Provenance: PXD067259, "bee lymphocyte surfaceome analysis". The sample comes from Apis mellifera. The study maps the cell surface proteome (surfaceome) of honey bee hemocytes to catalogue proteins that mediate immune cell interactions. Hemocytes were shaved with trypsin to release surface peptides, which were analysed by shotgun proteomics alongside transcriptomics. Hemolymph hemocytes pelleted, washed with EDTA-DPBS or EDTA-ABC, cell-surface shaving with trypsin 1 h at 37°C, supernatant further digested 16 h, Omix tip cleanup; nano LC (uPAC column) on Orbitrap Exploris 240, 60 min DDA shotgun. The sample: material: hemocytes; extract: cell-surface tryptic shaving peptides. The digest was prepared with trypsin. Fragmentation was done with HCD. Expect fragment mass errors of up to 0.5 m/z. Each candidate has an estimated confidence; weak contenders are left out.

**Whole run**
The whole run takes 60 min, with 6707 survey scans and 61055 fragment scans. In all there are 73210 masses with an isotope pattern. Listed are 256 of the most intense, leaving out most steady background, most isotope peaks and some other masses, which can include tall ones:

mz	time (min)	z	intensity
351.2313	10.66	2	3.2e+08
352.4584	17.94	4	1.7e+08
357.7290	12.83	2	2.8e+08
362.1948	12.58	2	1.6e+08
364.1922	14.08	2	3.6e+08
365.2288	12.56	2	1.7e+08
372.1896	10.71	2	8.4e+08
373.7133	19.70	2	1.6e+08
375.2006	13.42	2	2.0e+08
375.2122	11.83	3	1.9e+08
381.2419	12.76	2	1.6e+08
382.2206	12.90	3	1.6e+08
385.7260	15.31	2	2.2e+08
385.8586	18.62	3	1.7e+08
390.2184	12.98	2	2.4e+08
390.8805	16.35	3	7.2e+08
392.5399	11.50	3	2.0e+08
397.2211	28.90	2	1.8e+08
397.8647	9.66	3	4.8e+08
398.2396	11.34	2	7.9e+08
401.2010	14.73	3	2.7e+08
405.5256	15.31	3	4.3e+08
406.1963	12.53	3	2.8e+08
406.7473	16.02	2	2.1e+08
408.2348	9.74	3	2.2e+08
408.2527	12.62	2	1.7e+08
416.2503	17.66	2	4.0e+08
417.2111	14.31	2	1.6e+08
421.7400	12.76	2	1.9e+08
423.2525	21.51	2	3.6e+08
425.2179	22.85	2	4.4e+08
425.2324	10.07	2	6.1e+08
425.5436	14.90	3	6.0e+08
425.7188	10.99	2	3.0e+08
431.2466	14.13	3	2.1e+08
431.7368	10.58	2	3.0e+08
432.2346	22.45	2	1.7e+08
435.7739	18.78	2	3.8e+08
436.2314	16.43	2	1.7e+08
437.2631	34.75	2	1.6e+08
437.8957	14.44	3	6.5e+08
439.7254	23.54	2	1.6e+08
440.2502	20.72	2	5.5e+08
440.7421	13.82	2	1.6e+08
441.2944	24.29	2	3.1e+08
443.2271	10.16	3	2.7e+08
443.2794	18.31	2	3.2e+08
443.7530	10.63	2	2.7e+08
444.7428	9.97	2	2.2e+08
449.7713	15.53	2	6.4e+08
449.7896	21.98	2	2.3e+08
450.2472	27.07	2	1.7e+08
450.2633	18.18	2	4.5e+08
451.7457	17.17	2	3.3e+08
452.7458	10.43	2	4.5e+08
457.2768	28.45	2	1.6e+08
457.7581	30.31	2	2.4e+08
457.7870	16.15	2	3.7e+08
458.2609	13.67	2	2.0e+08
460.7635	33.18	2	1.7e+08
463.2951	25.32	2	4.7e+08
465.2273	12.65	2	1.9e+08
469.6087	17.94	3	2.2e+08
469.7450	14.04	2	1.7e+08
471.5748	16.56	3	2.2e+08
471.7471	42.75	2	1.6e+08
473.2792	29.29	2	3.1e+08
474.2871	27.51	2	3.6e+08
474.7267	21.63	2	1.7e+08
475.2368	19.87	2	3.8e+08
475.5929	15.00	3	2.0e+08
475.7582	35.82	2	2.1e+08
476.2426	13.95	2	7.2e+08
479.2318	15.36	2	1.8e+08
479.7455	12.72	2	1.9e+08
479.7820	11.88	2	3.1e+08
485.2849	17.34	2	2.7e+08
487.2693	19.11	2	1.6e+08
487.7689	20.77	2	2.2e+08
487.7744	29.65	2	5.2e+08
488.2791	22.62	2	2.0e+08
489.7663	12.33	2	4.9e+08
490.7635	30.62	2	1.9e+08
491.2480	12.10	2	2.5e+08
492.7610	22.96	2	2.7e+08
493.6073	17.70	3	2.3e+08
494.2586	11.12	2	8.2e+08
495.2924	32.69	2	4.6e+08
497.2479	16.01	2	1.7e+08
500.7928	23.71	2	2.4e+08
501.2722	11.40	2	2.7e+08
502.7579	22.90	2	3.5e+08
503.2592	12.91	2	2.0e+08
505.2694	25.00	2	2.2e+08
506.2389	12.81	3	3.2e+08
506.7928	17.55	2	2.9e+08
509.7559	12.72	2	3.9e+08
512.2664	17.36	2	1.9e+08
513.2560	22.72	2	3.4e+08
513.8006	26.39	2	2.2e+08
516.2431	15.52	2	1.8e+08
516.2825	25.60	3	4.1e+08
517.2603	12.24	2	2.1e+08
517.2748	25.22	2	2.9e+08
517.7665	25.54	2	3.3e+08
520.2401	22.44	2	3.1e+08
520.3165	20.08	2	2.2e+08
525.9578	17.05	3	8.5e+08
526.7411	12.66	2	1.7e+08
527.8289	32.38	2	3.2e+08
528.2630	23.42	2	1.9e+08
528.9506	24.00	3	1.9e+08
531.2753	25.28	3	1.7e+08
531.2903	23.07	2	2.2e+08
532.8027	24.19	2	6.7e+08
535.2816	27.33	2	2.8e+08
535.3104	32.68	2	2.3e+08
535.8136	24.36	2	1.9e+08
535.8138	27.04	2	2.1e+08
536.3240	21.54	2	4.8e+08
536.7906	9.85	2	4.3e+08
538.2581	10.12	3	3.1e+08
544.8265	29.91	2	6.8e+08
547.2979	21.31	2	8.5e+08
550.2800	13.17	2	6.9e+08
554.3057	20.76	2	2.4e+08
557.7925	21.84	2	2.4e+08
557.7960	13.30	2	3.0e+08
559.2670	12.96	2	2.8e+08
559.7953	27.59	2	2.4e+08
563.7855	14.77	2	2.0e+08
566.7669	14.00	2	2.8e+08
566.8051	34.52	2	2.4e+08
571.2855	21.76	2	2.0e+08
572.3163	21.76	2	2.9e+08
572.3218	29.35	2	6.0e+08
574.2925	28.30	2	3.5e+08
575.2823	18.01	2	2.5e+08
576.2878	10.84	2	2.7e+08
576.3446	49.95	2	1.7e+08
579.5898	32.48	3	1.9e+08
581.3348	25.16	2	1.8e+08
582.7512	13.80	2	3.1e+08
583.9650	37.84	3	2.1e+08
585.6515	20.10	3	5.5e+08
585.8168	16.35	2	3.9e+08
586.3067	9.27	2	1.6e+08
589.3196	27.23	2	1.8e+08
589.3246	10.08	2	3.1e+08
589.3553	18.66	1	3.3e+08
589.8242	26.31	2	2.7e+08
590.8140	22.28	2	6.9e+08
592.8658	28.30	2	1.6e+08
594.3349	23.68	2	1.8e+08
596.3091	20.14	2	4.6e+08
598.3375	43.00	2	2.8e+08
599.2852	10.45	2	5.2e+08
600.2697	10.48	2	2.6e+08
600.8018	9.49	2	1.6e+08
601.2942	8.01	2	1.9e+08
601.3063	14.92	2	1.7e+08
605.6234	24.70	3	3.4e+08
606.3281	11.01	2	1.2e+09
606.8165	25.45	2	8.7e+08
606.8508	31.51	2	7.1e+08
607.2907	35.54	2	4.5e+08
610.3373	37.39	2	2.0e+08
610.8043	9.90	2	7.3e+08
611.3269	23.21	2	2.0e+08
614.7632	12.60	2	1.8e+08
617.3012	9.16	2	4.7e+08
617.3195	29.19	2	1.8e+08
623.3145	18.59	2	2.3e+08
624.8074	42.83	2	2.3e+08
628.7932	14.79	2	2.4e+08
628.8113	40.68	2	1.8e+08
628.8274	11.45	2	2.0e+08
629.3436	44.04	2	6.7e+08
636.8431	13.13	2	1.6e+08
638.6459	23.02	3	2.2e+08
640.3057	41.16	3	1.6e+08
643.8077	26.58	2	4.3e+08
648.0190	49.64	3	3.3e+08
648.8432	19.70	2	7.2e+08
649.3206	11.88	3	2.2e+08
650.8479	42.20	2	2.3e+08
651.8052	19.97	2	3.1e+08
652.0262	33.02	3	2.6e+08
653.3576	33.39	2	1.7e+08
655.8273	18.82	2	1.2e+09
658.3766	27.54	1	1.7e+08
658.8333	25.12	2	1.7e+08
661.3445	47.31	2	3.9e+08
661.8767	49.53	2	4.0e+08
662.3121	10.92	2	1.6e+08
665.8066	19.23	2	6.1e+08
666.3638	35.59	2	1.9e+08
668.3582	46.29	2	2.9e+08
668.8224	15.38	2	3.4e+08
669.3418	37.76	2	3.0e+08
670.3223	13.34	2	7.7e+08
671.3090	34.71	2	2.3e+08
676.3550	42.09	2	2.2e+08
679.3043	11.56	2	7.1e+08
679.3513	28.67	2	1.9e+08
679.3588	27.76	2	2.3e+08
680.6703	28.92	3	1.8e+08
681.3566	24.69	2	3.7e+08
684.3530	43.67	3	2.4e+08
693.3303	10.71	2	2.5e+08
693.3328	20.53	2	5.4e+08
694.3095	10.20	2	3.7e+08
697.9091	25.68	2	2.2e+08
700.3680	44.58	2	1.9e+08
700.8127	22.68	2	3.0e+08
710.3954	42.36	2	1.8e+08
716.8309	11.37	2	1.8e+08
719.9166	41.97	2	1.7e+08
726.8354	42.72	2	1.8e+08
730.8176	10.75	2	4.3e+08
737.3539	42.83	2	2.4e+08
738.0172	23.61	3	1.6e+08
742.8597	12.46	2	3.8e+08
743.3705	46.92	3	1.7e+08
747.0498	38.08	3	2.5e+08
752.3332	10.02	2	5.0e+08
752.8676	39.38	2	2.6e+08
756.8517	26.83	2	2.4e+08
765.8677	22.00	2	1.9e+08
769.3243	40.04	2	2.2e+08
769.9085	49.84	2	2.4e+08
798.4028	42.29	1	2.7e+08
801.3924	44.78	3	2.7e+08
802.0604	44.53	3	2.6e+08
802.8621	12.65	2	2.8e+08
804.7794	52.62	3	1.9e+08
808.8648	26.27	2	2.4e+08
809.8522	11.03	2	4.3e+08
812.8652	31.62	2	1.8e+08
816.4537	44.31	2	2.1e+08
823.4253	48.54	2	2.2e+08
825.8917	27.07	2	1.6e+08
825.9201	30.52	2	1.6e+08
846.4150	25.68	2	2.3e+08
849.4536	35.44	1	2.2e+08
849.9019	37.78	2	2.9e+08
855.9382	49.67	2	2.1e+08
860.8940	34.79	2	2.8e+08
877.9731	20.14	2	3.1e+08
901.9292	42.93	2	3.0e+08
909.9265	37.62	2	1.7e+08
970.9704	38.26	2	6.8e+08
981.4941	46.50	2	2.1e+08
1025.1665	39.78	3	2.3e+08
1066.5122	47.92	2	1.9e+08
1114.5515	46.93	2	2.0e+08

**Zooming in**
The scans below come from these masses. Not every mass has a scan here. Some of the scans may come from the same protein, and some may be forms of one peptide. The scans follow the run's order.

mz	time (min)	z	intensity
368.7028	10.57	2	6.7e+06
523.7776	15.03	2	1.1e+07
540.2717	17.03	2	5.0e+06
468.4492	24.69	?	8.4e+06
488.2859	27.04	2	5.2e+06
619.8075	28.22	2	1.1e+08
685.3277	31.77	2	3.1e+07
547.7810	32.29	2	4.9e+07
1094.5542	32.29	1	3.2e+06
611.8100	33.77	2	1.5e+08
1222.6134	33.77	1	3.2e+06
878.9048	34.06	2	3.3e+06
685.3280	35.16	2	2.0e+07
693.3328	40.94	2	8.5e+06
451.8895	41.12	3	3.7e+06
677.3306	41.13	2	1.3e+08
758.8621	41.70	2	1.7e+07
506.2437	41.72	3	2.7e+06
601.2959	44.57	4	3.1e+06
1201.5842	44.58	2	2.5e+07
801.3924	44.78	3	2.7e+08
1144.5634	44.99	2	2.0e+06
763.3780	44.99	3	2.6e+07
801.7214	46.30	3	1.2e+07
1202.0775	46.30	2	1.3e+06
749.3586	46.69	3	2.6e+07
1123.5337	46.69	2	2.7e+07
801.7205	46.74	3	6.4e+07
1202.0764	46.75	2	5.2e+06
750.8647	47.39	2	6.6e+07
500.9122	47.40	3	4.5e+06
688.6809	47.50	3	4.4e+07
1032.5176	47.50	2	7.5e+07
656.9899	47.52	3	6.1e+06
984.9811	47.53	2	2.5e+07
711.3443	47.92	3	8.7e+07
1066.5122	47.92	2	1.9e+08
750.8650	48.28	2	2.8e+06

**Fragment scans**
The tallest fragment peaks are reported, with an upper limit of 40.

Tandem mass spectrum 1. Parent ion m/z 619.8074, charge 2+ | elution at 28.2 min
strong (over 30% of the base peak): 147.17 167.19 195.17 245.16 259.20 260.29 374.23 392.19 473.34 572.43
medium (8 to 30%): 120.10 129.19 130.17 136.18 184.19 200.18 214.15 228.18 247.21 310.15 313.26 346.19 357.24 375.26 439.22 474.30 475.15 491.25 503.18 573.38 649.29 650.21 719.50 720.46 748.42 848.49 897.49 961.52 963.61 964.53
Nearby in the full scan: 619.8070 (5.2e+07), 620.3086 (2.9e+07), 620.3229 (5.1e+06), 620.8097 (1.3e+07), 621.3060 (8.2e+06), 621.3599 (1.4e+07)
Shortlist:
1. QM(ox)DEFVVNLK (confidence 99%)
Protein: Hexamerin 70b (Hex70b, Q6J4Q1)
What each peak is:
120.10,F immonium
129.19,y1-H2O
147.17,y1
259.20,b2-NH3
260.29,y2
357.24,y3-NH3
374.23,y3
375.26,y3 iso1
473.34,y4
474.30,y4 iso1
503.18,b4-NH3
572.43,y5
573.38,y5 iso1
649.29,b5-H2O
650.21,b5-H2O iso1
719.50,y6
720.46,y6 iso1
748.42,b6-H2O
848.49,y7
961.52,b8-H2O
963.61,y8
964.53,y8 iso1

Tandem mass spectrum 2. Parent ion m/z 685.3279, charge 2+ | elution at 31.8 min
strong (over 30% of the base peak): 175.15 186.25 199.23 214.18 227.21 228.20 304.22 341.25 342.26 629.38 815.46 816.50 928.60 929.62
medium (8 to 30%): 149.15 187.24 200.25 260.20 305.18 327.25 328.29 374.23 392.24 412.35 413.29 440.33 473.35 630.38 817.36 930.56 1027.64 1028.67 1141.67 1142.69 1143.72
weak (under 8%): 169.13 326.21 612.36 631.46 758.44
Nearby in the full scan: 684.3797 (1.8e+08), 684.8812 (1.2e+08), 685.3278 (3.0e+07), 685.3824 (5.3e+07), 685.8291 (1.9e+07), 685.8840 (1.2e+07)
Shortlist:
1. MQM(ox)DEFVVNLK (confidence 30%)
2. M(ox)QMDEFVVNLK (confidence 10%)
3. another sequence or form (confidence 60%)
The doubt is over which residue is modified.
Protein: Hexamerin 70b (Hex70b, Q6J4Q1), if the peptide is right
What each peak is (first sequence):
260.20,y2 or b2
374.23,y3
473.35,y4

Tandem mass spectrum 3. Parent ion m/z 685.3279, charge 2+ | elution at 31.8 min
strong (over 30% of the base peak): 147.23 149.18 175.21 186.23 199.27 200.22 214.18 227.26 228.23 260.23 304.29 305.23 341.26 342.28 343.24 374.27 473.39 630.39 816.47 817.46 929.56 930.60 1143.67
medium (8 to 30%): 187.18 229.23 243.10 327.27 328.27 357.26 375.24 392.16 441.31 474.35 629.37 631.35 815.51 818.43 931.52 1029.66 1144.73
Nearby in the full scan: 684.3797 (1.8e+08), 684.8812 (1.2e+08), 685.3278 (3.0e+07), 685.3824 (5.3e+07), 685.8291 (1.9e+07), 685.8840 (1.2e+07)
Shortlist:
1. MQM(ox)DEFVVNLK (confidence 35%)
2. M(ox)QMDEFVVNLK (confidence 25%)
3. another sequence or form (confidence 40%)
The doubt is over which residue is modified.
Protein: Hexamerin 70b (Hex70b, Q6J4Q1), if the peptide is right
What each peak is (first sequence):
147.23,y1
243.10,b2-NH3
260.23,y2
357.26,y3-NH3
374.27,y3
473.39,y4

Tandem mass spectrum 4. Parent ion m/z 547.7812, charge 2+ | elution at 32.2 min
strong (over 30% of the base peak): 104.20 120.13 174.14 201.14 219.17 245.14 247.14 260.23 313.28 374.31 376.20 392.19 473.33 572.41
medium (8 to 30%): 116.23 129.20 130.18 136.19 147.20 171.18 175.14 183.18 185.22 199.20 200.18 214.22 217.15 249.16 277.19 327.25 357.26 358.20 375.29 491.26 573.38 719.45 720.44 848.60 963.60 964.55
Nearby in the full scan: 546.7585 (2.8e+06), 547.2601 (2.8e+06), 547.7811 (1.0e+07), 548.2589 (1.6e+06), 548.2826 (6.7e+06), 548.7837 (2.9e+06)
Relative to scan 1, this peptide measures about 144.05 Da lighter. Recurring here: scan 1's y1, y2, y3, y4, y5, y6, y7 and y8.
Shortlist:
1. MDEFVVNLK (confidence 99%)
Protein: Hexamerin 70b (Hex70b, Q6J4Q1)
What each peak is:
120.13,F immonium
129.20,y1-H2O
147.20,y1
219.17,a2
247.14,b2
260.23,y2
357.26,y3-NH3
374.31,y3
375.29,y3 iso1
376.20,b3
473.33,y4
572.41,y5
573.38,y5 iso1
719.45,y6
720.44,y6 iso1
848.60,y7
963.60,y8
964.55,y8 iso1

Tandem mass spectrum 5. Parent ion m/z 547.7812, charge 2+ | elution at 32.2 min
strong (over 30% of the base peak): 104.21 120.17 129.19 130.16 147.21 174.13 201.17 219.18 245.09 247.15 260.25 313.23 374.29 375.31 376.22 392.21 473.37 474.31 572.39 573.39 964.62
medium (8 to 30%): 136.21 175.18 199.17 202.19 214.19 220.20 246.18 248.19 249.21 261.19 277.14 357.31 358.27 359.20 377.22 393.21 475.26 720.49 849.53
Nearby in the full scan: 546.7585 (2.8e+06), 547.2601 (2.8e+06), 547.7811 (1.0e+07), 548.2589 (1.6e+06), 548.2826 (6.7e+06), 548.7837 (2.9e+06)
Same precursor as scan 4 and at about the same time. Recurring here: scan 4's b2, b3, y1, y2, y3, y4 and y5.
Shortlist:
1. MDEFVVNLK (confidence 99%)
Protein: Hexamerin 70b (Hex70b, Q6J4Q1)
What each peak is:
120.17,F immonium
129.19,y1-H2O
147.21,y1
219.18,a2
247.15,b2
260.25,y2
357.31,y3-NH3
358.27,b3-H2O
374.29,y3
376.22,b3
473.37,y4
572.39,y5

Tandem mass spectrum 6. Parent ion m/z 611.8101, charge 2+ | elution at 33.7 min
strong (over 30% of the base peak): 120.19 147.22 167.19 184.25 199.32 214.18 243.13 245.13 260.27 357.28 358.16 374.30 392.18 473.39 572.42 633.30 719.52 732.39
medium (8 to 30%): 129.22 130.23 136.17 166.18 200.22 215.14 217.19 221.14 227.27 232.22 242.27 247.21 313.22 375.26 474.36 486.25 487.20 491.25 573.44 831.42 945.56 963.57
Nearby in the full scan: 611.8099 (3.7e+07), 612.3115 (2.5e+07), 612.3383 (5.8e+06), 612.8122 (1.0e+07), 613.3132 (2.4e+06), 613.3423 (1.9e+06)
Compared with scan 1, this peptide measures about 15.99 Da lighter. The peaks in common include that scan's y1, y2, y3, y4, y5, y6 and y8.
Shortlist:
1. QMDEFVVNLK (confidence 99%)
Protein: Hexamerin 70b (Hex70b, Q6J4Q1)
What each peak is:
120.19,F immonium
129.22,y1-H2O
147.22,y1
232.22,a2
242.27,y2-H2O
243.13,b2-NH3
260.27,y2
357.28,b3-H2O or y3-NH3
374.30,y3
473.39,y4
474.36,y4 iso1
486.25,b4-H2O
487.20,b4-NH3
572.42,y5
573.44,y5 iso1
633.30,b5-H2O
719.52,y6
732.39,b6-H2O
831.42,b7-H2O
945.56,y8-H2O or b8-H2O
963.57,y8

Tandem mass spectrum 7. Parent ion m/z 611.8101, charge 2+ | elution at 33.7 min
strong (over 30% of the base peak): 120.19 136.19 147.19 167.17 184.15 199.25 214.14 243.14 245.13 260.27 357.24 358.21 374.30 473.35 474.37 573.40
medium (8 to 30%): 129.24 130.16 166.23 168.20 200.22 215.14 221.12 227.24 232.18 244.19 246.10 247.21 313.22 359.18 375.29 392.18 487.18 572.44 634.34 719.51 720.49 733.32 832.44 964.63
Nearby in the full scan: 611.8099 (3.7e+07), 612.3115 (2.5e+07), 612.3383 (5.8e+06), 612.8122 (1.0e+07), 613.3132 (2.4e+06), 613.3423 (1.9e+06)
Same precursor as scan 6 and at about the same time. Recurring here: scan 6's y1, y2, y3, y4, y5 and y6.
Shortlist:
1. QMDEFVVNLK (confidence 99%)
Protein: Hexamerin 70b (Hex70b, Q6J4Q1)
What each peak is:
120.19,F immonium
129.24,y1-H2O
147.19,y1
232.18,a2
243.14,b2-NH3
260.27,y2
357.24,b3-H2O or y3-NH3
358.21,b3-NH3
374.30,y3
473.35,y4
487.18,b4-NH3
572.44,y5
634.34,b5-NH3
719.51,y6
733.32,b6-NH3
832.44,b7-NH3

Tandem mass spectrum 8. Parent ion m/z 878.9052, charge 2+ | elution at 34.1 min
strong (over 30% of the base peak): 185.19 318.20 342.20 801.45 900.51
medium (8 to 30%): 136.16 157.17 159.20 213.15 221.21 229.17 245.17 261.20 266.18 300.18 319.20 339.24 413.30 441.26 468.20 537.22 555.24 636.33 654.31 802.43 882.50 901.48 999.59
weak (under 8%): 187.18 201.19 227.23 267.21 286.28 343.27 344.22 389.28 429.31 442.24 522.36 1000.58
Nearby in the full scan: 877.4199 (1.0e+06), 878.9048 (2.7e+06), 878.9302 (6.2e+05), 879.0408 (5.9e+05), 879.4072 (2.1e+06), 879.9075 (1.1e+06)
Shortlist:
1. NSHESVFVVPDEVPSD (confidence 99%)
Protein: Hexamerin 70b (Hex70b, Q6J4Q1)
What each peak is:
185.19,b2-NH3
221.21,y2
300.18,y3-H2O
318.20,y3
339.24,b3
468.20,b4
537.22,b5-H2O
555.24,b5
636.33,b6-H2O
654.31,b6
801.45,b7
802.43,b7 iso1
882.50,b8-H2O
900.51,b8
901.48,b8 iso1
999.59,b9
1000.58,b9 iso1

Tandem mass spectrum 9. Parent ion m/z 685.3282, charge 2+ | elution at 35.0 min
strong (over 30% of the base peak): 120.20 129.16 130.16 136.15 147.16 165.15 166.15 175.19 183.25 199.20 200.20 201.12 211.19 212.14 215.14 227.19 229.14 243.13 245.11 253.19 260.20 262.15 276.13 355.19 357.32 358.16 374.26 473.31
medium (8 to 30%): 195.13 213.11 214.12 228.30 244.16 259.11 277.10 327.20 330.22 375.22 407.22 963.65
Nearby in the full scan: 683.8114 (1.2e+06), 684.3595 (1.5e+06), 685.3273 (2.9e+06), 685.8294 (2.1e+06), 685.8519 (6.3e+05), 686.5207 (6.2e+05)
Against scan 1, this peptide measures about 131.04 Da heavier. The peaks in common include that scan's y1, y2, y3, y4 and y8.
Shortlist:
1. M(ox)QMDEFVVNLK (confidence 99%)
Protein: Hexamerin 70b (Hex70b, Q6J4Q1)
What each peak is:
129.16,y1-H2O
147.16,y1
259.11,b2-NH3
260.20,y2
276.13,b2
374.26,y3
375.22,y3 iso1
407.22,b3
473.31,y4
963.65,y8

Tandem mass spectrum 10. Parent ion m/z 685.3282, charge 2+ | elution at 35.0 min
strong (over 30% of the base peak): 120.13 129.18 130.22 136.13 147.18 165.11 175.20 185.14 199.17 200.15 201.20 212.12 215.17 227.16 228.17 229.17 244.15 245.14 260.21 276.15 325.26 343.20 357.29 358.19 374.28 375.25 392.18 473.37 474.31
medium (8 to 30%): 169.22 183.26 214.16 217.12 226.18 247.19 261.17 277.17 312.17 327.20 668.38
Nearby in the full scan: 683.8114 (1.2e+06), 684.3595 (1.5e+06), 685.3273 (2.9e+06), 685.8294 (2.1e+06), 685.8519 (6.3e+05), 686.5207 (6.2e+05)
Same precursor as scan 9 and at about the same time. Recurring here: scan 9's b2, y1, y2, y3 and y4.
Shortlist:
1. M(ox)QMDEFVVNLK (confidence 95%)
Protein: Hexamerin 70b (Hex70b, Q6J4Q1)
What each peak is:
129.18,y1-H2O
147.18,y1
260.21,y2
276.15,b2
374.28,y3
473.37,y4

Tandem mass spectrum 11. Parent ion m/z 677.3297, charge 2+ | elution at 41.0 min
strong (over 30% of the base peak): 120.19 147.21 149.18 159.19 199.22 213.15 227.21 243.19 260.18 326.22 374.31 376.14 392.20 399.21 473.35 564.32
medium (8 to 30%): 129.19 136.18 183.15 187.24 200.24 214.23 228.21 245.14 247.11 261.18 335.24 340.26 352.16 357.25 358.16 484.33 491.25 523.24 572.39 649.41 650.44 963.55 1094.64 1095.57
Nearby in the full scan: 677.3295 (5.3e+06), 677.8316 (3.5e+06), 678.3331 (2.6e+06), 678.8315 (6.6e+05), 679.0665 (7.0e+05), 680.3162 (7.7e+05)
Relative to scan 9, this peptide measures about 16.00 Da lighter. Recurring here: scan 9's y1, y3, y4 and y8.
Shortlist:
1. MQMDEFVVNLK (confidence 99%)
Protein: Hexamerin 70b (Hex70b, Q6J4Q1)
What each peak is:
120.19,F immonium
129.19,y1-H2O
147.21,y1
243.19,b2-NH3
260.18,b2 or y2
357.25,y3-NH3
374.31,y3
473.35,y4
572.39,y5
963.55,y8
1094.64,y9
1095.57,y9 iso1

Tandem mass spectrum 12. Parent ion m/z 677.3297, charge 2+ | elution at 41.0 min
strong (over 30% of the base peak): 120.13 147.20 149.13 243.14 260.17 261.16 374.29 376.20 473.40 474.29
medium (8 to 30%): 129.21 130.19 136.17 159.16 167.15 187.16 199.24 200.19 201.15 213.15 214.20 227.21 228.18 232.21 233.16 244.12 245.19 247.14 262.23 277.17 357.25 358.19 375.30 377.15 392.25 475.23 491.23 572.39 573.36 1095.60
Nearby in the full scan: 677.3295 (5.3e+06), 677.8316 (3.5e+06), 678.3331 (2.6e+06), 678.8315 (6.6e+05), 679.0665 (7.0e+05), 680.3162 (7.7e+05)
The same precursor as scan 11 and at about the same time. The peaks in common include that scan's y1, y3, y4 and y5.
Shortlist:
1. MQMDEFVVNLK (confidence 85%)
2. MQMDEFVVLNK (confidence 15%)
The peaks leave doubt about the order of one residue pair.
Protein: Hexamerin 70b (Hex70b, Q6J4Q1)
What each peak is (first sequence):
120.13,F immonium
129.21,y1-H2O
147.20,y1
232.21,a2
243.14,b2-NH3
260.17,b2 or y2
357.25,y3-NH3
374.29,y3
473.40,y4
572.39,y5

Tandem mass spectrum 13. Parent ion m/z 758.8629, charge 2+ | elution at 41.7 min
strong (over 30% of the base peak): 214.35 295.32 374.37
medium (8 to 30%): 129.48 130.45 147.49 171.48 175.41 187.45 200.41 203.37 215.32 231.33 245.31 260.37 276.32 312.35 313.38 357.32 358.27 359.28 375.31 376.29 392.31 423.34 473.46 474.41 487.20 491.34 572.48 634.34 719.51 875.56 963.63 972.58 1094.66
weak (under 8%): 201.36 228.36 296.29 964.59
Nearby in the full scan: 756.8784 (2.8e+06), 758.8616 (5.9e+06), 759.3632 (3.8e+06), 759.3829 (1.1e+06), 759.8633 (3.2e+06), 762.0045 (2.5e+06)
Relative to scan 9, this peptide measures about 147.07 Da heavier. Shared peaks include that scan's y2, y3, y4 and y8. Shifted by that mass: scan 9's b2 to 423.34 (b3 here).
Shortlist:
1. FM(ox)QMDEFVVNLK (confidence 98%)
Protein: Hexamerin 70b (Hex70b, Q6J4Q1)
What each peak is:
260.37,y2
295.32,b2
357.32,y3-NH3
374.37,y3
423.34,b3
473.46,y4
474.41,y4 iso1
572.48,y5
719.51,y6
963.63,y8
964.59,y8 iso1
1094.66,y9

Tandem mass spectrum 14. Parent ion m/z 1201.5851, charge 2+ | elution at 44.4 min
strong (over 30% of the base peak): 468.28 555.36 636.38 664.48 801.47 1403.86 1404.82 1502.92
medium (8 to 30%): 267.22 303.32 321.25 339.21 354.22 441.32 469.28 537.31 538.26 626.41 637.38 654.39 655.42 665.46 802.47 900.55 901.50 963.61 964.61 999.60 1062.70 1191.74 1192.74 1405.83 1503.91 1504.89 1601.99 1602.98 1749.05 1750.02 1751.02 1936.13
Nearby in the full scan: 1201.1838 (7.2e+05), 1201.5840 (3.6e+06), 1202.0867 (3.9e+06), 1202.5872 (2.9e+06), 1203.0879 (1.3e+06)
Relative to scan 8, the neutral mass is about 645.36 Da heavier. Shared peaks include that scan's b3, b4, b5, b6, b7, b8 and b9. Shifted by that mass: that scan's y3 to 963.61 (y8 here).
Shortlist:
1. NSHESVFVVPDEVPSDVLYNR (confidence 99%)
Protein: Hexamerin 70b (Hex70b, Q6J4Q1)
What each peak is:
321.25,b3-H2O
339.21,b3
468.28,b4
469.28,b4 iso1
537.31,b5-H2O
555.36,b5
626.41,a6
636.38,b6-H2O
654.39,b6
655.42,b6 iso1
664.48,y5
665.46,y5 iso1
801.47,b7
802.47,b7 iso1
900.55,b8
901.50,b8 iso1
963.61,y8
964.61,y8 iso1
999.60,b9
1062.70,y9
1191.74,y10
1403.86,y12
1404.82,y12 iso1
1502.92,y13
1503.91,y13 iso1
1601.99,y14
1602.98,y14 iso1
1749.05,y15
1750.02,y15 iso1

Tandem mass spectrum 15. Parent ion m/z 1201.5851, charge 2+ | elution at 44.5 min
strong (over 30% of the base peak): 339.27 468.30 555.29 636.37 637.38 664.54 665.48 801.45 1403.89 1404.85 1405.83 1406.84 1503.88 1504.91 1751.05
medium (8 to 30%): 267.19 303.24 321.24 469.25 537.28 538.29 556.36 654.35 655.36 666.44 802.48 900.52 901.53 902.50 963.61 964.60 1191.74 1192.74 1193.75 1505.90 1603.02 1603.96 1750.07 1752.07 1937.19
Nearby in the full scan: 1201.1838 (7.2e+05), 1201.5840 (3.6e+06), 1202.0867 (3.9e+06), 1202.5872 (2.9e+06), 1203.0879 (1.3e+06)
Same precursor as scan 14 and at about the same time. Shared peaks include scan 14's b5, b6, b7, b8, y5, y8, y10 and y12.
Shortlist:
1. NSHESVFVVPDEVPSDVLYNR (confidence 99%)
Protein: Hexamerin 70b (Hex70b, Q6J4Q1)
What each peak is:
321.24,b3-H2O
339.27,b3
468.30,b4
537.28,b5-H2O
555.29,b5
636.37,b6-H2O
654.35,b6
664.54,y5
801.45,b7
900.52,b8
963.61,y8
1191.74,y10
1192.74,prec-H2O^2
1403.89,y12

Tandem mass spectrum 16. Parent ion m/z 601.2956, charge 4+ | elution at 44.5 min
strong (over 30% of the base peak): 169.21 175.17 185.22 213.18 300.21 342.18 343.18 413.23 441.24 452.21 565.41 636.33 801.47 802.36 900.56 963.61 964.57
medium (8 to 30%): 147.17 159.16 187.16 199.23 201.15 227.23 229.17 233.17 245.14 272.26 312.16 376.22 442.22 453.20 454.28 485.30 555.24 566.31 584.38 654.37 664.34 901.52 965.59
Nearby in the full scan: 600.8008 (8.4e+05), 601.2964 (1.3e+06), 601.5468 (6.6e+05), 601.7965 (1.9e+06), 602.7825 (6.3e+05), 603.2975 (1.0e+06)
Same neutral mass as scan 14, at another charge and at about the same time. The peaks in common include scan 14's b5, b6, b8, y5 and y8.
Shortlist:
1. NSHESVFVVPDEVPSDVLYNR (confidence 90%)
Protein: Hexamerin 70b (Hex70b, Q6J4Q1)
What each peak is:
175.17,y1
272.26,y2-NH3
452.21,y3
555.24,b5
565.41,y4
636.33,b6-H2O
654.37,b6
664.34,y5
801.47,b7 or y14^2
900.56,b8
901.52,b8 iso1
963.61,y8
964.57,y8 iso1

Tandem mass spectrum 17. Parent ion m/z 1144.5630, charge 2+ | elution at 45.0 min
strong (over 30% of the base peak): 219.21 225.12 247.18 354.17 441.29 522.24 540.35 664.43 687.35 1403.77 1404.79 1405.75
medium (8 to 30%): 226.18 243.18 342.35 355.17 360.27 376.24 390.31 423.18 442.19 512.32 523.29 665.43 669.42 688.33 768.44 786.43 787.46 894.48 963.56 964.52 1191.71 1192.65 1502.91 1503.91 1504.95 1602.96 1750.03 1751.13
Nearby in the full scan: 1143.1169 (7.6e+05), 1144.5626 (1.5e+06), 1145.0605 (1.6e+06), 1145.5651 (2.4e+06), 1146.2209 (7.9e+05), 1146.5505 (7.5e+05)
Against scan 16, this peptide measures about 114.04 Da lighter. The peaks in common include that scan's y5 and y8. Shifted by that mass: scan 16's b5 to 441.29 (b4 here), b6 to 540.35 (b5 here), b8 to 786.43 (b7 here).
Shortlist:
1. SHESVFVVPDEVPSDVLYNR (confidence 99%)
Protein: Hexamerin 70b (Hex70b, Q6J4Q1)
What each peak is:
225.12,b2
354.17,b3
355.17,b3 iso1
423.18,b4-H2O
441.29,b4
442.19,b4 iso1
512.32,a5
522.24,b5-H2O
540.35,b5
664.43,y5
669.42,b6-H2O
687.35,b6
768.44,b7-H2O
786.43,b7
963.56,y8
1191.71,y10
1403.77,y12
1404.79,b13-H2O
1405.75,b13-H2O iso1
1502.91,y13

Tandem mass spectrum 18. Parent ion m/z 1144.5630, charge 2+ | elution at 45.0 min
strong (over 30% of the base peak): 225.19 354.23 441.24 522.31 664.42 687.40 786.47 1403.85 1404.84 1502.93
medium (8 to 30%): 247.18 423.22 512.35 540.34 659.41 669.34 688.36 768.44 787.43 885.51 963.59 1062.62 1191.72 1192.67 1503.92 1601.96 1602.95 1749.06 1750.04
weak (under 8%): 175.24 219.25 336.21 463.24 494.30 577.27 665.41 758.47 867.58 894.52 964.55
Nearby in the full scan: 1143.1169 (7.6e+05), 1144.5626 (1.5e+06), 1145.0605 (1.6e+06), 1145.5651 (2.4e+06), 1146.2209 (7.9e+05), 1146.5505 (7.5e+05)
The same precursor as scan 17 and at about the same time. The peaks in common include scan 17's b5, b6, b7, y5, y8, y10, y12 and y13.
Shortlist:
1. SHESVFVVPDEVPSDVLYNR (confidence 99%)
Protein: Hexamerin 70b (Hex70b, Q6J4Q1)
What each peak is:
175.24,y1
225.19,b2
336.21,b3-H2O
354.23,b3
423.22,b4-H2O
441.24,b4
512.35,a5
522.31,b5-H2O
540.34,b5
659.41,a6
664.42,y5
665.41,y5 iso1
669.34,b6-H2O
687.40,b6
688.36,b6 iso1
758.47,a7
768.44,b7-H2O
786.47,b7
787.43,b7 iso1
867.58,b8-H2O
885.51,b8
963.59,y8
1062.62,y9
1191.72,y10
1192.67,y10 iso1
1403.85,y12
1404.84,y12 iso1
1502.93,y13
1503.92,y13 iso1
1601.96,y14
1602.95,y14 iso1
1749.06,y15
1750.04,y15 iso1

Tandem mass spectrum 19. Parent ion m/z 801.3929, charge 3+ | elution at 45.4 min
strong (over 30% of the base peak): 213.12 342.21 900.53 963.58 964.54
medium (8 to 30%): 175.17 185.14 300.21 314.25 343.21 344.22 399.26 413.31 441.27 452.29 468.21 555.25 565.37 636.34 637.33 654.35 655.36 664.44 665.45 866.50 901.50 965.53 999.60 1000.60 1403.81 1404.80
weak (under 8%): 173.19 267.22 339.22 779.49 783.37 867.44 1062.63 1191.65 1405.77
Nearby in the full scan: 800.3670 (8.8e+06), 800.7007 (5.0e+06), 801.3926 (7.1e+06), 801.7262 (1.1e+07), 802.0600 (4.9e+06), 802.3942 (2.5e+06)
Same neutral mass as scan 14, at another charge. Shared peaks include that scan's b6, b8, b9, y5, y8, y9, y10 and y12.
Shortlist:
1. NSHESVFVVPDEVPSDVLYNR (confidence 99%)
Protein: Hexamerin 70b (Hex70b, Q6J4Q1)
What each peak is:
175.17,y1
185.14,b2-NH3
339.22,b3
452.29,y3
468.21,b4
555.25,b5
565.37,y4
636.34,b6-H2O
654.35,b6
655.36,b6 iso1
664.44,y5
665.45,y5 iso1
779.49,y6
783.37,b7-H2O
866.50,y7
867.44,y7 iso1
900.53,b8
901.50,b8 iso1
963.58,y8
964.54,y8 iso1
999.60,b9
1000.60,b9 iso1
1062.63,y9
1191.65,y10
1403.81,y12
1404.80,y12 iso1

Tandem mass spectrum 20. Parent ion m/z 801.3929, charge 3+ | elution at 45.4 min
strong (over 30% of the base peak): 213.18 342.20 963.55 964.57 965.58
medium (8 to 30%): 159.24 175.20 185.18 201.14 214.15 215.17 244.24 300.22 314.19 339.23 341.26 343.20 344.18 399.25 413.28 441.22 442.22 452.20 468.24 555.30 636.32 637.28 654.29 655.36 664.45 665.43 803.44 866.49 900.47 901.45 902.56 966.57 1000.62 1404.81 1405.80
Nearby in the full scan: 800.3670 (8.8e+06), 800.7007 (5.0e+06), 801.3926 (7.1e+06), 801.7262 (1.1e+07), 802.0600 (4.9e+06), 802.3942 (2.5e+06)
The same precursor as scan 19 and at about the same time. Recurring here: that scan's b5, b6, b8, y1, y3, y5, y7 and y8.
Shortlist:
1. NSHESVFVVPDEVPSDVLYNR (confidence 99%)
Protein: Hexamerin 70b (Hex70b, Q6J4Q1)
What each peak is:
175.20,y1
185.18,b2-NH3
339.23,b3
452.20,y3
468.24,b4
555.30,b5
636.32,b6-H2O
654.29,b6
664.45,y5
803.44,b15-H2O^2
866.49,y7
900.47,b8
963.55,y8

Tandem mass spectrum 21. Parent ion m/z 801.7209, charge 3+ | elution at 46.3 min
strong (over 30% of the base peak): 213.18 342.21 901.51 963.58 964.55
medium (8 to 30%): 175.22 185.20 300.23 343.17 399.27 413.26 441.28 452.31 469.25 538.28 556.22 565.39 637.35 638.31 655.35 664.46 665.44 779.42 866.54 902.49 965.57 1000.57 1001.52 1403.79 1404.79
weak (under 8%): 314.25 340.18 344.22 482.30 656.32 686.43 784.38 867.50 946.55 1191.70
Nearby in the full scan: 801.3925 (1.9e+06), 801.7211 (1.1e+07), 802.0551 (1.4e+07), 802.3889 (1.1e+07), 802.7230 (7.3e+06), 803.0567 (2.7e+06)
Compared with scan 19, this peptide measures about 0.98 Da heavier. The peaks in common include scan 19's y3, y4, y5, y6, y7, y8, y10 and y12.
Shortlist:
1. N(deam)SHESVFVVPDEVPSDVLYNR (confidence 95%)
Protein: Hexamerin 70b (Hex70b, Q6J4Q1)
What each peak is:
175.22,y1
185.20,b2-H2O
340.18,b3
441.28,a4
452.31,y3
469.25,b4
482.30,y8^2
538.28,b5-H2O
556.22,b5
565.39,y4
637.35,b6-H2O
655.35,b6
656.32,b6 iso1
664.46,y5
665.44,y5 iso1
779.42,y6
784.38,b7-H2O
866.54,y7
867.50,y7 iso1
901.51,b8
902.49,b8 iso1
946.55,y8-NH3
963.58,y8
964.55,y8 iso1
1000.57,b9
1001.52,b9 iso1
1191.70,y10
1403.79,y12
1404.79,y12 iso1

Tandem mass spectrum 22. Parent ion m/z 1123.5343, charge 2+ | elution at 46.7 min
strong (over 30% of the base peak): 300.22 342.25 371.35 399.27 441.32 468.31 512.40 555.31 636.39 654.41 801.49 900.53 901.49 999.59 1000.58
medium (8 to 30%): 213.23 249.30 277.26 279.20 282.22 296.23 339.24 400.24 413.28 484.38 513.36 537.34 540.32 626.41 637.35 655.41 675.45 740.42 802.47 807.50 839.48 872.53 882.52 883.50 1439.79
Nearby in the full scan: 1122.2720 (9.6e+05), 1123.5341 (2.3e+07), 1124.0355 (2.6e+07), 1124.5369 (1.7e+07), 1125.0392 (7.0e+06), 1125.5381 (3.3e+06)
Against scan 16, the neutral mass is about 156.10 Da lighter. The peaks in common include scan 16's b5, b6 and b8. Shifted by that mass: that scan's y3 to 296.23 (y2 here), y8 to 807.50 (y7 here).
Shortlist:
1. NSHESVFVVPDEVPSDVLYN (confidence 90%)
Protein: Hexamerin 70b (Hex70b, Q6J4Q1)
What each peak is:
279.20,y2-NH3
296.23,y2
339.24,b3
468.31,b4
537.34,b5-H2O
555.31,b5
626.41,a6
636.39,b6-H2O
654.41,b6
655.41,b6 iso1
801.49,b7
802.47,b7 iso1
807.50,y7
872.53,a8
882.52,b8-H2O
883.50,b8-NH3
900.53,b8
901.49,b8 iso1
999.59,b9
1000.58,b9 iso1
1439.79,b13

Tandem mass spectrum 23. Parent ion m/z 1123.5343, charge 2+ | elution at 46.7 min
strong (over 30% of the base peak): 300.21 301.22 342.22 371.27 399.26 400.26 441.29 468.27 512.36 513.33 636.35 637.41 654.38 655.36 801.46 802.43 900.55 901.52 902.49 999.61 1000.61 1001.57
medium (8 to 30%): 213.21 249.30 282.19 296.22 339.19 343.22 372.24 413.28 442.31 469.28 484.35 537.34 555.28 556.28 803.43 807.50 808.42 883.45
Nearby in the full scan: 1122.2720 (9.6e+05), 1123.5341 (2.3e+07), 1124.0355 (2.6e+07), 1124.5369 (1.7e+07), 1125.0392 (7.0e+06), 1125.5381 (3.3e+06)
Same precursor as scan 22 and at about the same time. The peaks in common include scan 22's b4, b5, b6, b7, b8, b9, y2 and y7.
Shortlist:
1. NSHESVFVVPDEVPSDVLYN (confidence 90%)
Protein: Hexamerin 70b (Hex70b, Q6J4Q1)
What each peak is:
296.22,y2
339.19,b3
468.27,b4
537.34,b5-H2O
555.28,b5
636.35,b6-H2O
654.38,b6
801.46,b7
807.50,y7
883.45,b8-NH3
900.55,b8
999.61,b9

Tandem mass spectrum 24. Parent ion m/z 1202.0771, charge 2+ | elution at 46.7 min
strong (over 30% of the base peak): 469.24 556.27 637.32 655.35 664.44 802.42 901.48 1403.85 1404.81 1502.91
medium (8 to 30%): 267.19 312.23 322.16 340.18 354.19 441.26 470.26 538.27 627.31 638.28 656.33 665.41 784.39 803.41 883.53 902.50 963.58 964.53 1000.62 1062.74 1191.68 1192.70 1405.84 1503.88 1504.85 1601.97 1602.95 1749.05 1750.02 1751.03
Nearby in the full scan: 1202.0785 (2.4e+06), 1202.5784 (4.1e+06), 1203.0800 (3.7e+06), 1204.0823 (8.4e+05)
Same neutral mass as scan 21, at another charge and at about the same time. The peaks in common include that scan's b5, b6, b8, b9, y5, y8, y10 and y12.
Shortlist:
1. N(deam)SHESVFVVPDEVPSDVLYNR (confidence 98%)
Protein: Hexamerin 70b (Hex70b, Q6J4Q1)
What each peak is:
312.23,a3
322.16,b3-H2O
340.18,b3
441.26,a4
469.24,b4
470.26,b4 iso1
538.27,b5-H2O
556.27,b5
627.31,a6
637.32,b6-H2O
655.35,b6
656.33,b6 iso1
664.44,y5
665.41,y5 iso1
784.39,b7-H2O
802.42,b7
803.41,b7 iso1
883.53,b8-H2O
901.48,b8
902.50,b8 iso1
963.58,y8
964.53,y8 iso1
1000.62,b9
1062.74,y9
1191.68,y10
1192.70,y10 iso1
1403.85,y12
1404.81,y12 iso1
1502.91,y13
1503.88,y13 iso1
1601.97,y14
1602.95,y14 iso1
1749.05,y15
1750.02,y15 iso1

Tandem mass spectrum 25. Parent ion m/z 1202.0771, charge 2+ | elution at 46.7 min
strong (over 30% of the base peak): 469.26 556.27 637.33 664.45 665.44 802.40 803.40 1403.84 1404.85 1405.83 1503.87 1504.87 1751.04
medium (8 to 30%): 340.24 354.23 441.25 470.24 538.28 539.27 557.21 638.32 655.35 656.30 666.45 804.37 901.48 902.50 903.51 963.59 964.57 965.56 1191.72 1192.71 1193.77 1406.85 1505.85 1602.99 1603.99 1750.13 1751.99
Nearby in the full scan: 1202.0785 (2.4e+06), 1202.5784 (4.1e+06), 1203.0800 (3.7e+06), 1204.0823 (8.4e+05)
Same precursor as scan 24 and at about the same time. Recurring here: scan 24's b5, b6, b7, b8, y5, y8, y10 and y12.
Shortlist:
1. N(deam)SHESVFVVPDEVPSDVLYNR (confidence 95%)
Protein: Hexamerin 70b (Hex70b, Q6J4Q1)
What each peak is:
340.24,b3
441.25,a4
469.26,b4
470.24,b4 iso1
538.28,b5-H2O
556.27,b5
637.33,b6-H2O
655.35,b6
664.45,y5
802.40,b7
901.48,b8
963.59,y8
1191.72,y10
1403.84,y12

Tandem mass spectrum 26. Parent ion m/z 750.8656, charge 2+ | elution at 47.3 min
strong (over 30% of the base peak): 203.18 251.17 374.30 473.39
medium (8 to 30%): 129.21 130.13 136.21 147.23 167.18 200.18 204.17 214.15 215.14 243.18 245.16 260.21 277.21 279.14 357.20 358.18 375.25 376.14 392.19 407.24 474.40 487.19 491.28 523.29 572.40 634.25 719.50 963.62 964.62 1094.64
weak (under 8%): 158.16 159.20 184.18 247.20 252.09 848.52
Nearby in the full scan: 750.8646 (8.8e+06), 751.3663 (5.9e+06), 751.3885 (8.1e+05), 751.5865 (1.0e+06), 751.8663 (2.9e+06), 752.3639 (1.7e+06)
Compared with scan 13, the neutral mass is about 15.99 Da lighter. The peaks in common include scan 13's y2, y3, y4, y5, y6, y8 and y9. Moved by the same mass: scan 13's b2 to 279.14, b3 to 407.24.
Shortlist:
1. FMQMDEFVVNLK (confidence 99%)
Protein: Hexamerin 70b (Hex70b, Q6J4Q1)
What each peak is:
129.21,y1-H2O
147.23,y1
243.18,y2-NH3
251.17,a2
260.21,y2
279.14,b2
357.20,y3-NH3
374.30,y3
375.25,y3 iso1
407.24,b3
473.39,y4
474.40,y4 iso1
572.40,y5
719.50,y6
848.52,y7
963.62,y8
964.62,y8 iso1
1094.64,y9

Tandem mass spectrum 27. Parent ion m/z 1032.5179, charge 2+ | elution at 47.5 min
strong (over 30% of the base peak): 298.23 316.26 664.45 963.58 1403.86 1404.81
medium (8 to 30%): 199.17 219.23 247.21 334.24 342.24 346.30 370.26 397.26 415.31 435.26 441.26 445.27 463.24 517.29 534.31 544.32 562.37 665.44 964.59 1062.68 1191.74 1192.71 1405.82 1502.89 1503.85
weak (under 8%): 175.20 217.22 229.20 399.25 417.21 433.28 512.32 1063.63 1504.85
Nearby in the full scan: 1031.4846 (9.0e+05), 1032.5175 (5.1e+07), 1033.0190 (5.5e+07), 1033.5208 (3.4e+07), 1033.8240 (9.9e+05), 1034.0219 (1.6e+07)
Relative to scan 17, this peptide measures about 224.09 Da lighter. The peaks in common include that scan's y5, y8, y10, y12 and y13. Shifted by that mass: scan 17's b4 to 217.22 (b2 here), b5 to 316.26 (b3 here), b6 to 463.24 (b4 here), b7 to 562.37 (b5 here).
Shortlist:
1. ESVFVVPDEVPSDVLYNR (confidence 99%)
Protein: Hexamerin 70b (Hex70b, Q6J4Q1)
What each peak is:
175.20,y1
199.17,b2-H2O
217.22,b2
298.23,b3-H2O
316.26,b3
435.26,y3-NH3 or a4
445.27,b4-H2O
463.24,b4
534.31,a5
544.32,b5-H2O
562.37,b5
664.45,y5
665.44,y5 iso1
963.58,y8
964.59,y8 iso1
1062.68,y9
1063.63,y9 iso1
1191.74,y10
1192.71,y10 iso1
1403.86,y12
1404.81,y12 iso1
1502.89,y13
1503.85,y13 iso1

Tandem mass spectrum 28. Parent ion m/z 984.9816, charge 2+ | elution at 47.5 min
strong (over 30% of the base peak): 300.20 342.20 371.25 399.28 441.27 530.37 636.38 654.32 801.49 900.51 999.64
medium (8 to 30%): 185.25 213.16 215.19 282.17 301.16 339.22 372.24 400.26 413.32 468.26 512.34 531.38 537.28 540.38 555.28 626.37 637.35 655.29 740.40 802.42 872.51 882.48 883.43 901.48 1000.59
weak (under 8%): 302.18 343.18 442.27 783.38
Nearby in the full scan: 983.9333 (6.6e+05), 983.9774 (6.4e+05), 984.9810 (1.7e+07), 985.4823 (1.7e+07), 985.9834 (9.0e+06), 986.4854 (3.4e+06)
Against scan 8, this peptide measures about 212.15 Da heavier. Shared peaks include scan 8's b3, b4, b5, b6, b7, b8 and b9. Shifted by that mass: that scan's y3 to 530.37 (y5 here).
Shortlist:
1. NSHESVFVVPDEVPSDVL (confidence 90%)
Protein: Hexamerin 70b (Hex70b, Q6J4Q1)
What each peak is:
185.25,b2-NH3
213.16,y2-H2O
339.22,b3
468.26,b4
512.34,y5-H2O
530.37,y5
531.38,y5 iso1
537.28,b5-H2O
555.28,b5
626.37,a6
636.38,b6-H2O
654.32,b6
655.29,b6 iso1
740.40,y7-H2O
783.38,b7-H2O
801.49,b7
802.42,b7 iso1
872.51,a8
882.48,b8-H2O
883.43,b8-NH3
900.51,b8
901.48,b8 iso1
999.64,b9
1000.59,b9 iso1

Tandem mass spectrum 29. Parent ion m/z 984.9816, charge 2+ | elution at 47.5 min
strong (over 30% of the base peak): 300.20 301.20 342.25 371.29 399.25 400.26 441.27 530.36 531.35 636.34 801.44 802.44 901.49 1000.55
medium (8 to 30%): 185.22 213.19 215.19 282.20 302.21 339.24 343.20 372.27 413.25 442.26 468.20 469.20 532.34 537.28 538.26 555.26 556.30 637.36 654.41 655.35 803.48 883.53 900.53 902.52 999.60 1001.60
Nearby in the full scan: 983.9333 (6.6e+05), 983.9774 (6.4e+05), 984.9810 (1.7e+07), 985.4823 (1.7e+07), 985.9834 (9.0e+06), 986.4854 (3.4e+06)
The same precursor as scan 28 and at about the same time. Recurring here: scan 28's b3, b4, b5, b6, b7, b8, b9 and y5.
Shortlist:
1. NSHESVFVVPDEVPSDVL (confidence 90%)
Protein: Hexamerin 70b (Hex70b, Q6J4Q1)
What each peak is:
185.22,b2-NH3
213.19,y2-H2O
339.24,b3
468.20,b4
530.36,y5
537.28,b5-H2O
538.26,b5-NH3
555.26,b5
636.34,b6-H2O
654.41,b6
801.44,b7
883.53,b8-NH3
900.53,b8
999.60,b9

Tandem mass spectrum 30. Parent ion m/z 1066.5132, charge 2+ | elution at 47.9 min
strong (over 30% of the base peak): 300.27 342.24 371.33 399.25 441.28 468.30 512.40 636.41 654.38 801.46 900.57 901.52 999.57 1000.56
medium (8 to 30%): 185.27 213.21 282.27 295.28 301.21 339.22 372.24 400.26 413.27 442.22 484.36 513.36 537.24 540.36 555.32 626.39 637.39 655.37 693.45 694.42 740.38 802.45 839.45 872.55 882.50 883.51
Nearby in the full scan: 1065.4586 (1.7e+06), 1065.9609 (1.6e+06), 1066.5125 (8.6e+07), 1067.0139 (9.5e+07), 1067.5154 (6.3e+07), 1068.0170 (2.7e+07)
Against scan 22, the neutral mass is about 114.04 Da lighter. Recurring here: that scan's b3, b4, b5, b6, b7, b8 and b9. Moved by the same mass: that scan's y7 to 693.45 (y6 here).
Shortlist:
1. NSHESVFVVPDEVPSDVLY (confidence 99%)
Protein: Hexamerin 70b (Hex70b, Q6J4Q1)
What each peak is:
185.27,b2-NH3
295.28,y2
339.22,b3
468.30,b4
537.24,b5-H2O
555.32,b5
626.39,a6
636.41,b6-H2O
654.38,b6
655.37,b6 iso1
693.45,y6
694.42,y6 iso1
801.46,b7
802.45,b7 iso1
872.55,a8
882.50,b8-H2O
900.57,b8
901.52,b8 iso1
999.57,b9
1000.56,b9 iso1

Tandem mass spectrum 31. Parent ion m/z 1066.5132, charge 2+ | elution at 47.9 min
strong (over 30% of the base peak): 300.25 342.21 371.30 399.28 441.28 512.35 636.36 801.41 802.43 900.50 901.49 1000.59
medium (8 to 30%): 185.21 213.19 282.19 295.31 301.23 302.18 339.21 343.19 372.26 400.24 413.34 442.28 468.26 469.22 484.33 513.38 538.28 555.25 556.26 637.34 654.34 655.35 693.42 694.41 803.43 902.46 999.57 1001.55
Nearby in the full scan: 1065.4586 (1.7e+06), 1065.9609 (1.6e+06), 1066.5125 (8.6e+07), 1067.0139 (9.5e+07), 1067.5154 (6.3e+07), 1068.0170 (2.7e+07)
The same precursor as scan 30 and at about the same time. The peaks in common include that scan's b4, b5, b6, b7, b8, b9, y2 and y6.
Shortlist:
1. NSHESVFVVPDEVPSDVLY (confidence 99%)
Protein: Hexamerin 70b (Hex70b, Q6J4Q1)
What each peak is:
185.21,b2-NH3
295.31,y2
339.21,b3
468.26,b4
538.28,b5-NH3
555.25,b5
636.36,b6-H2O
654.34,b6
693.42,y6
801.41,b7
900.50,b8
999.57,b9

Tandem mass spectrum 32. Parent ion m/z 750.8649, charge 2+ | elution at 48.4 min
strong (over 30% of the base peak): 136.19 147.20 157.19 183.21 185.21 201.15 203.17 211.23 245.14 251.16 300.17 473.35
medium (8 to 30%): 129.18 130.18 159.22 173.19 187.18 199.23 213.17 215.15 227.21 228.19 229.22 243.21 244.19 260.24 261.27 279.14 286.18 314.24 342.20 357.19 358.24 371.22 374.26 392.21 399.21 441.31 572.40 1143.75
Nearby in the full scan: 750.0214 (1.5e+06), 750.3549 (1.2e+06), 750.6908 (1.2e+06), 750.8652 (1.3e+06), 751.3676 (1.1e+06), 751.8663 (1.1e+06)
The same precursor as scan 26. The peaks in common include that scan's b2, y1, y2, y3, y4 and y5.
Shortlist:
1. FMQMDEFVVNLK (confidence 99%)
Protein: Hexamerin 70b (Hex70b, Q6J4Q1)
What each peak is:
129.18,y1-H2O
130.18,y1-NH3
147.20,y1
243.21,y2-NH3
251.16,a2
260.24,y2
279.14,b2
357.19,y3-NH3
374.26,y3
473.35,y4
572.40,y5

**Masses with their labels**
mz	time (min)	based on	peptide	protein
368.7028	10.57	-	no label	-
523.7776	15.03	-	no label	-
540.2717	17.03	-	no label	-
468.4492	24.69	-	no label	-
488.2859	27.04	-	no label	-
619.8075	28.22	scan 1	QM(ox)DEFVVNLK	Hex70b
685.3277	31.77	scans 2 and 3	MQM(ox)DEFVVNLK (only a guess)	Hex70b, if the peptide is right
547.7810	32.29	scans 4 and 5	MDEFVVNLK	Hex70b
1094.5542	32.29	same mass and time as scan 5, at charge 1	MDEFVVNLK	Hex70b
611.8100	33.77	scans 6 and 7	QMDEFVVNLK	Hex70b
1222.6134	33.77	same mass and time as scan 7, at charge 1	QMDEFVVNLK	Hex70b
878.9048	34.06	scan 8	NSHESVFVVPDEVPSD	Hex70b
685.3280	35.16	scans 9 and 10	M(ox)QMDEFVVNLK	Hex70b
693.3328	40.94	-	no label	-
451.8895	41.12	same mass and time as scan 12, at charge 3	MQMDEFVVNLK	Hex70b
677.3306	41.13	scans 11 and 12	MQMDEFVVNLK	Hex70b
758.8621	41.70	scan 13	FM(ox)QMDEFVVNLK	Hex70b
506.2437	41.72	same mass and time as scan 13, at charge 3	FM(ox)QMDEFVVNLK	Hex70b
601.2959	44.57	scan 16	NSHESVFVVPDEVPSDVLYNR	Hex70b
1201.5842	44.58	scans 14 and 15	NSHESVFVVPDEVPSDVLYNR	Hex70b
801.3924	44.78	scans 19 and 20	NSHESVFVVPDEVPSDVLYNR	Hex70b
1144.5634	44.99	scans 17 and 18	SHESVFVVPDEVPSDVLYNR	Hex70b
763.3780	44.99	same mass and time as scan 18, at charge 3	SHESVFVVPDEVPSDVLYNR	Hex70b
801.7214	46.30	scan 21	N(deam)SHESVFVVPDEVPSDVLYNR	Hex70b
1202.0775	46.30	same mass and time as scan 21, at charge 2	N(deam)SHESVFVVPDEVPSDVLYNR	Hex70b
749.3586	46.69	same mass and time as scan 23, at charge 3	NSHESVFVVPDEVPSDVLYN	Hex70b
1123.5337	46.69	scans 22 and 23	NSHESVFVVPDEVPSDVLYN	Hex70b
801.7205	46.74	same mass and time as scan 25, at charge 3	N(deam)SHESVFVVPDEVPSDVLYNR	Hex70b
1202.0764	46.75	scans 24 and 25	N(deam)SHESVFVVPDEVPSDVLYNR	Hex70b
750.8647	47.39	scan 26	FMQMDEFVVNLK	Hex70b
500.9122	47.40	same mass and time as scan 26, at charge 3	FMQMDEFVVNLK	Hex70b
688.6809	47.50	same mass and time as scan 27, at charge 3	ESVFVVPDEVPSDVLYNR	Hex70b
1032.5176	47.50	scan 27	ESVFVVPDEVPSDVLYNR	Hex70b
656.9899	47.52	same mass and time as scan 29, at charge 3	NSHESVFVVPDEVPSDVL	Hex70b
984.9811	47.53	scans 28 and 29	NSHESVFVVPDEVPSDVL	Hex70b
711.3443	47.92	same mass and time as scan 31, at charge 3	NSHESVFVVPDEVPSDVLY	Hex70b
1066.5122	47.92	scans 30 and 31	NSHESVFVVPDEVPSDVLY	Hex70b
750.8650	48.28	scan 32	FMQMDEFVVNLK	Hex70b

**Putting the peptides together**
- Scans 1, 4, 5, 6, 7, 8, 9, 10, 11, 12, 13, 14, 15, 16, 17, 18, 19, 20, 21, 22, 23, 24, 25, 26, 27, 28, 29, 30, 31 and 32: 11 peptides of Hexamerin 70b (Hex70b, Q6J4Q1). These scans cover residues 538-549 and 558-578 of its 683 residues. Scans 2 and 3 may belong here too.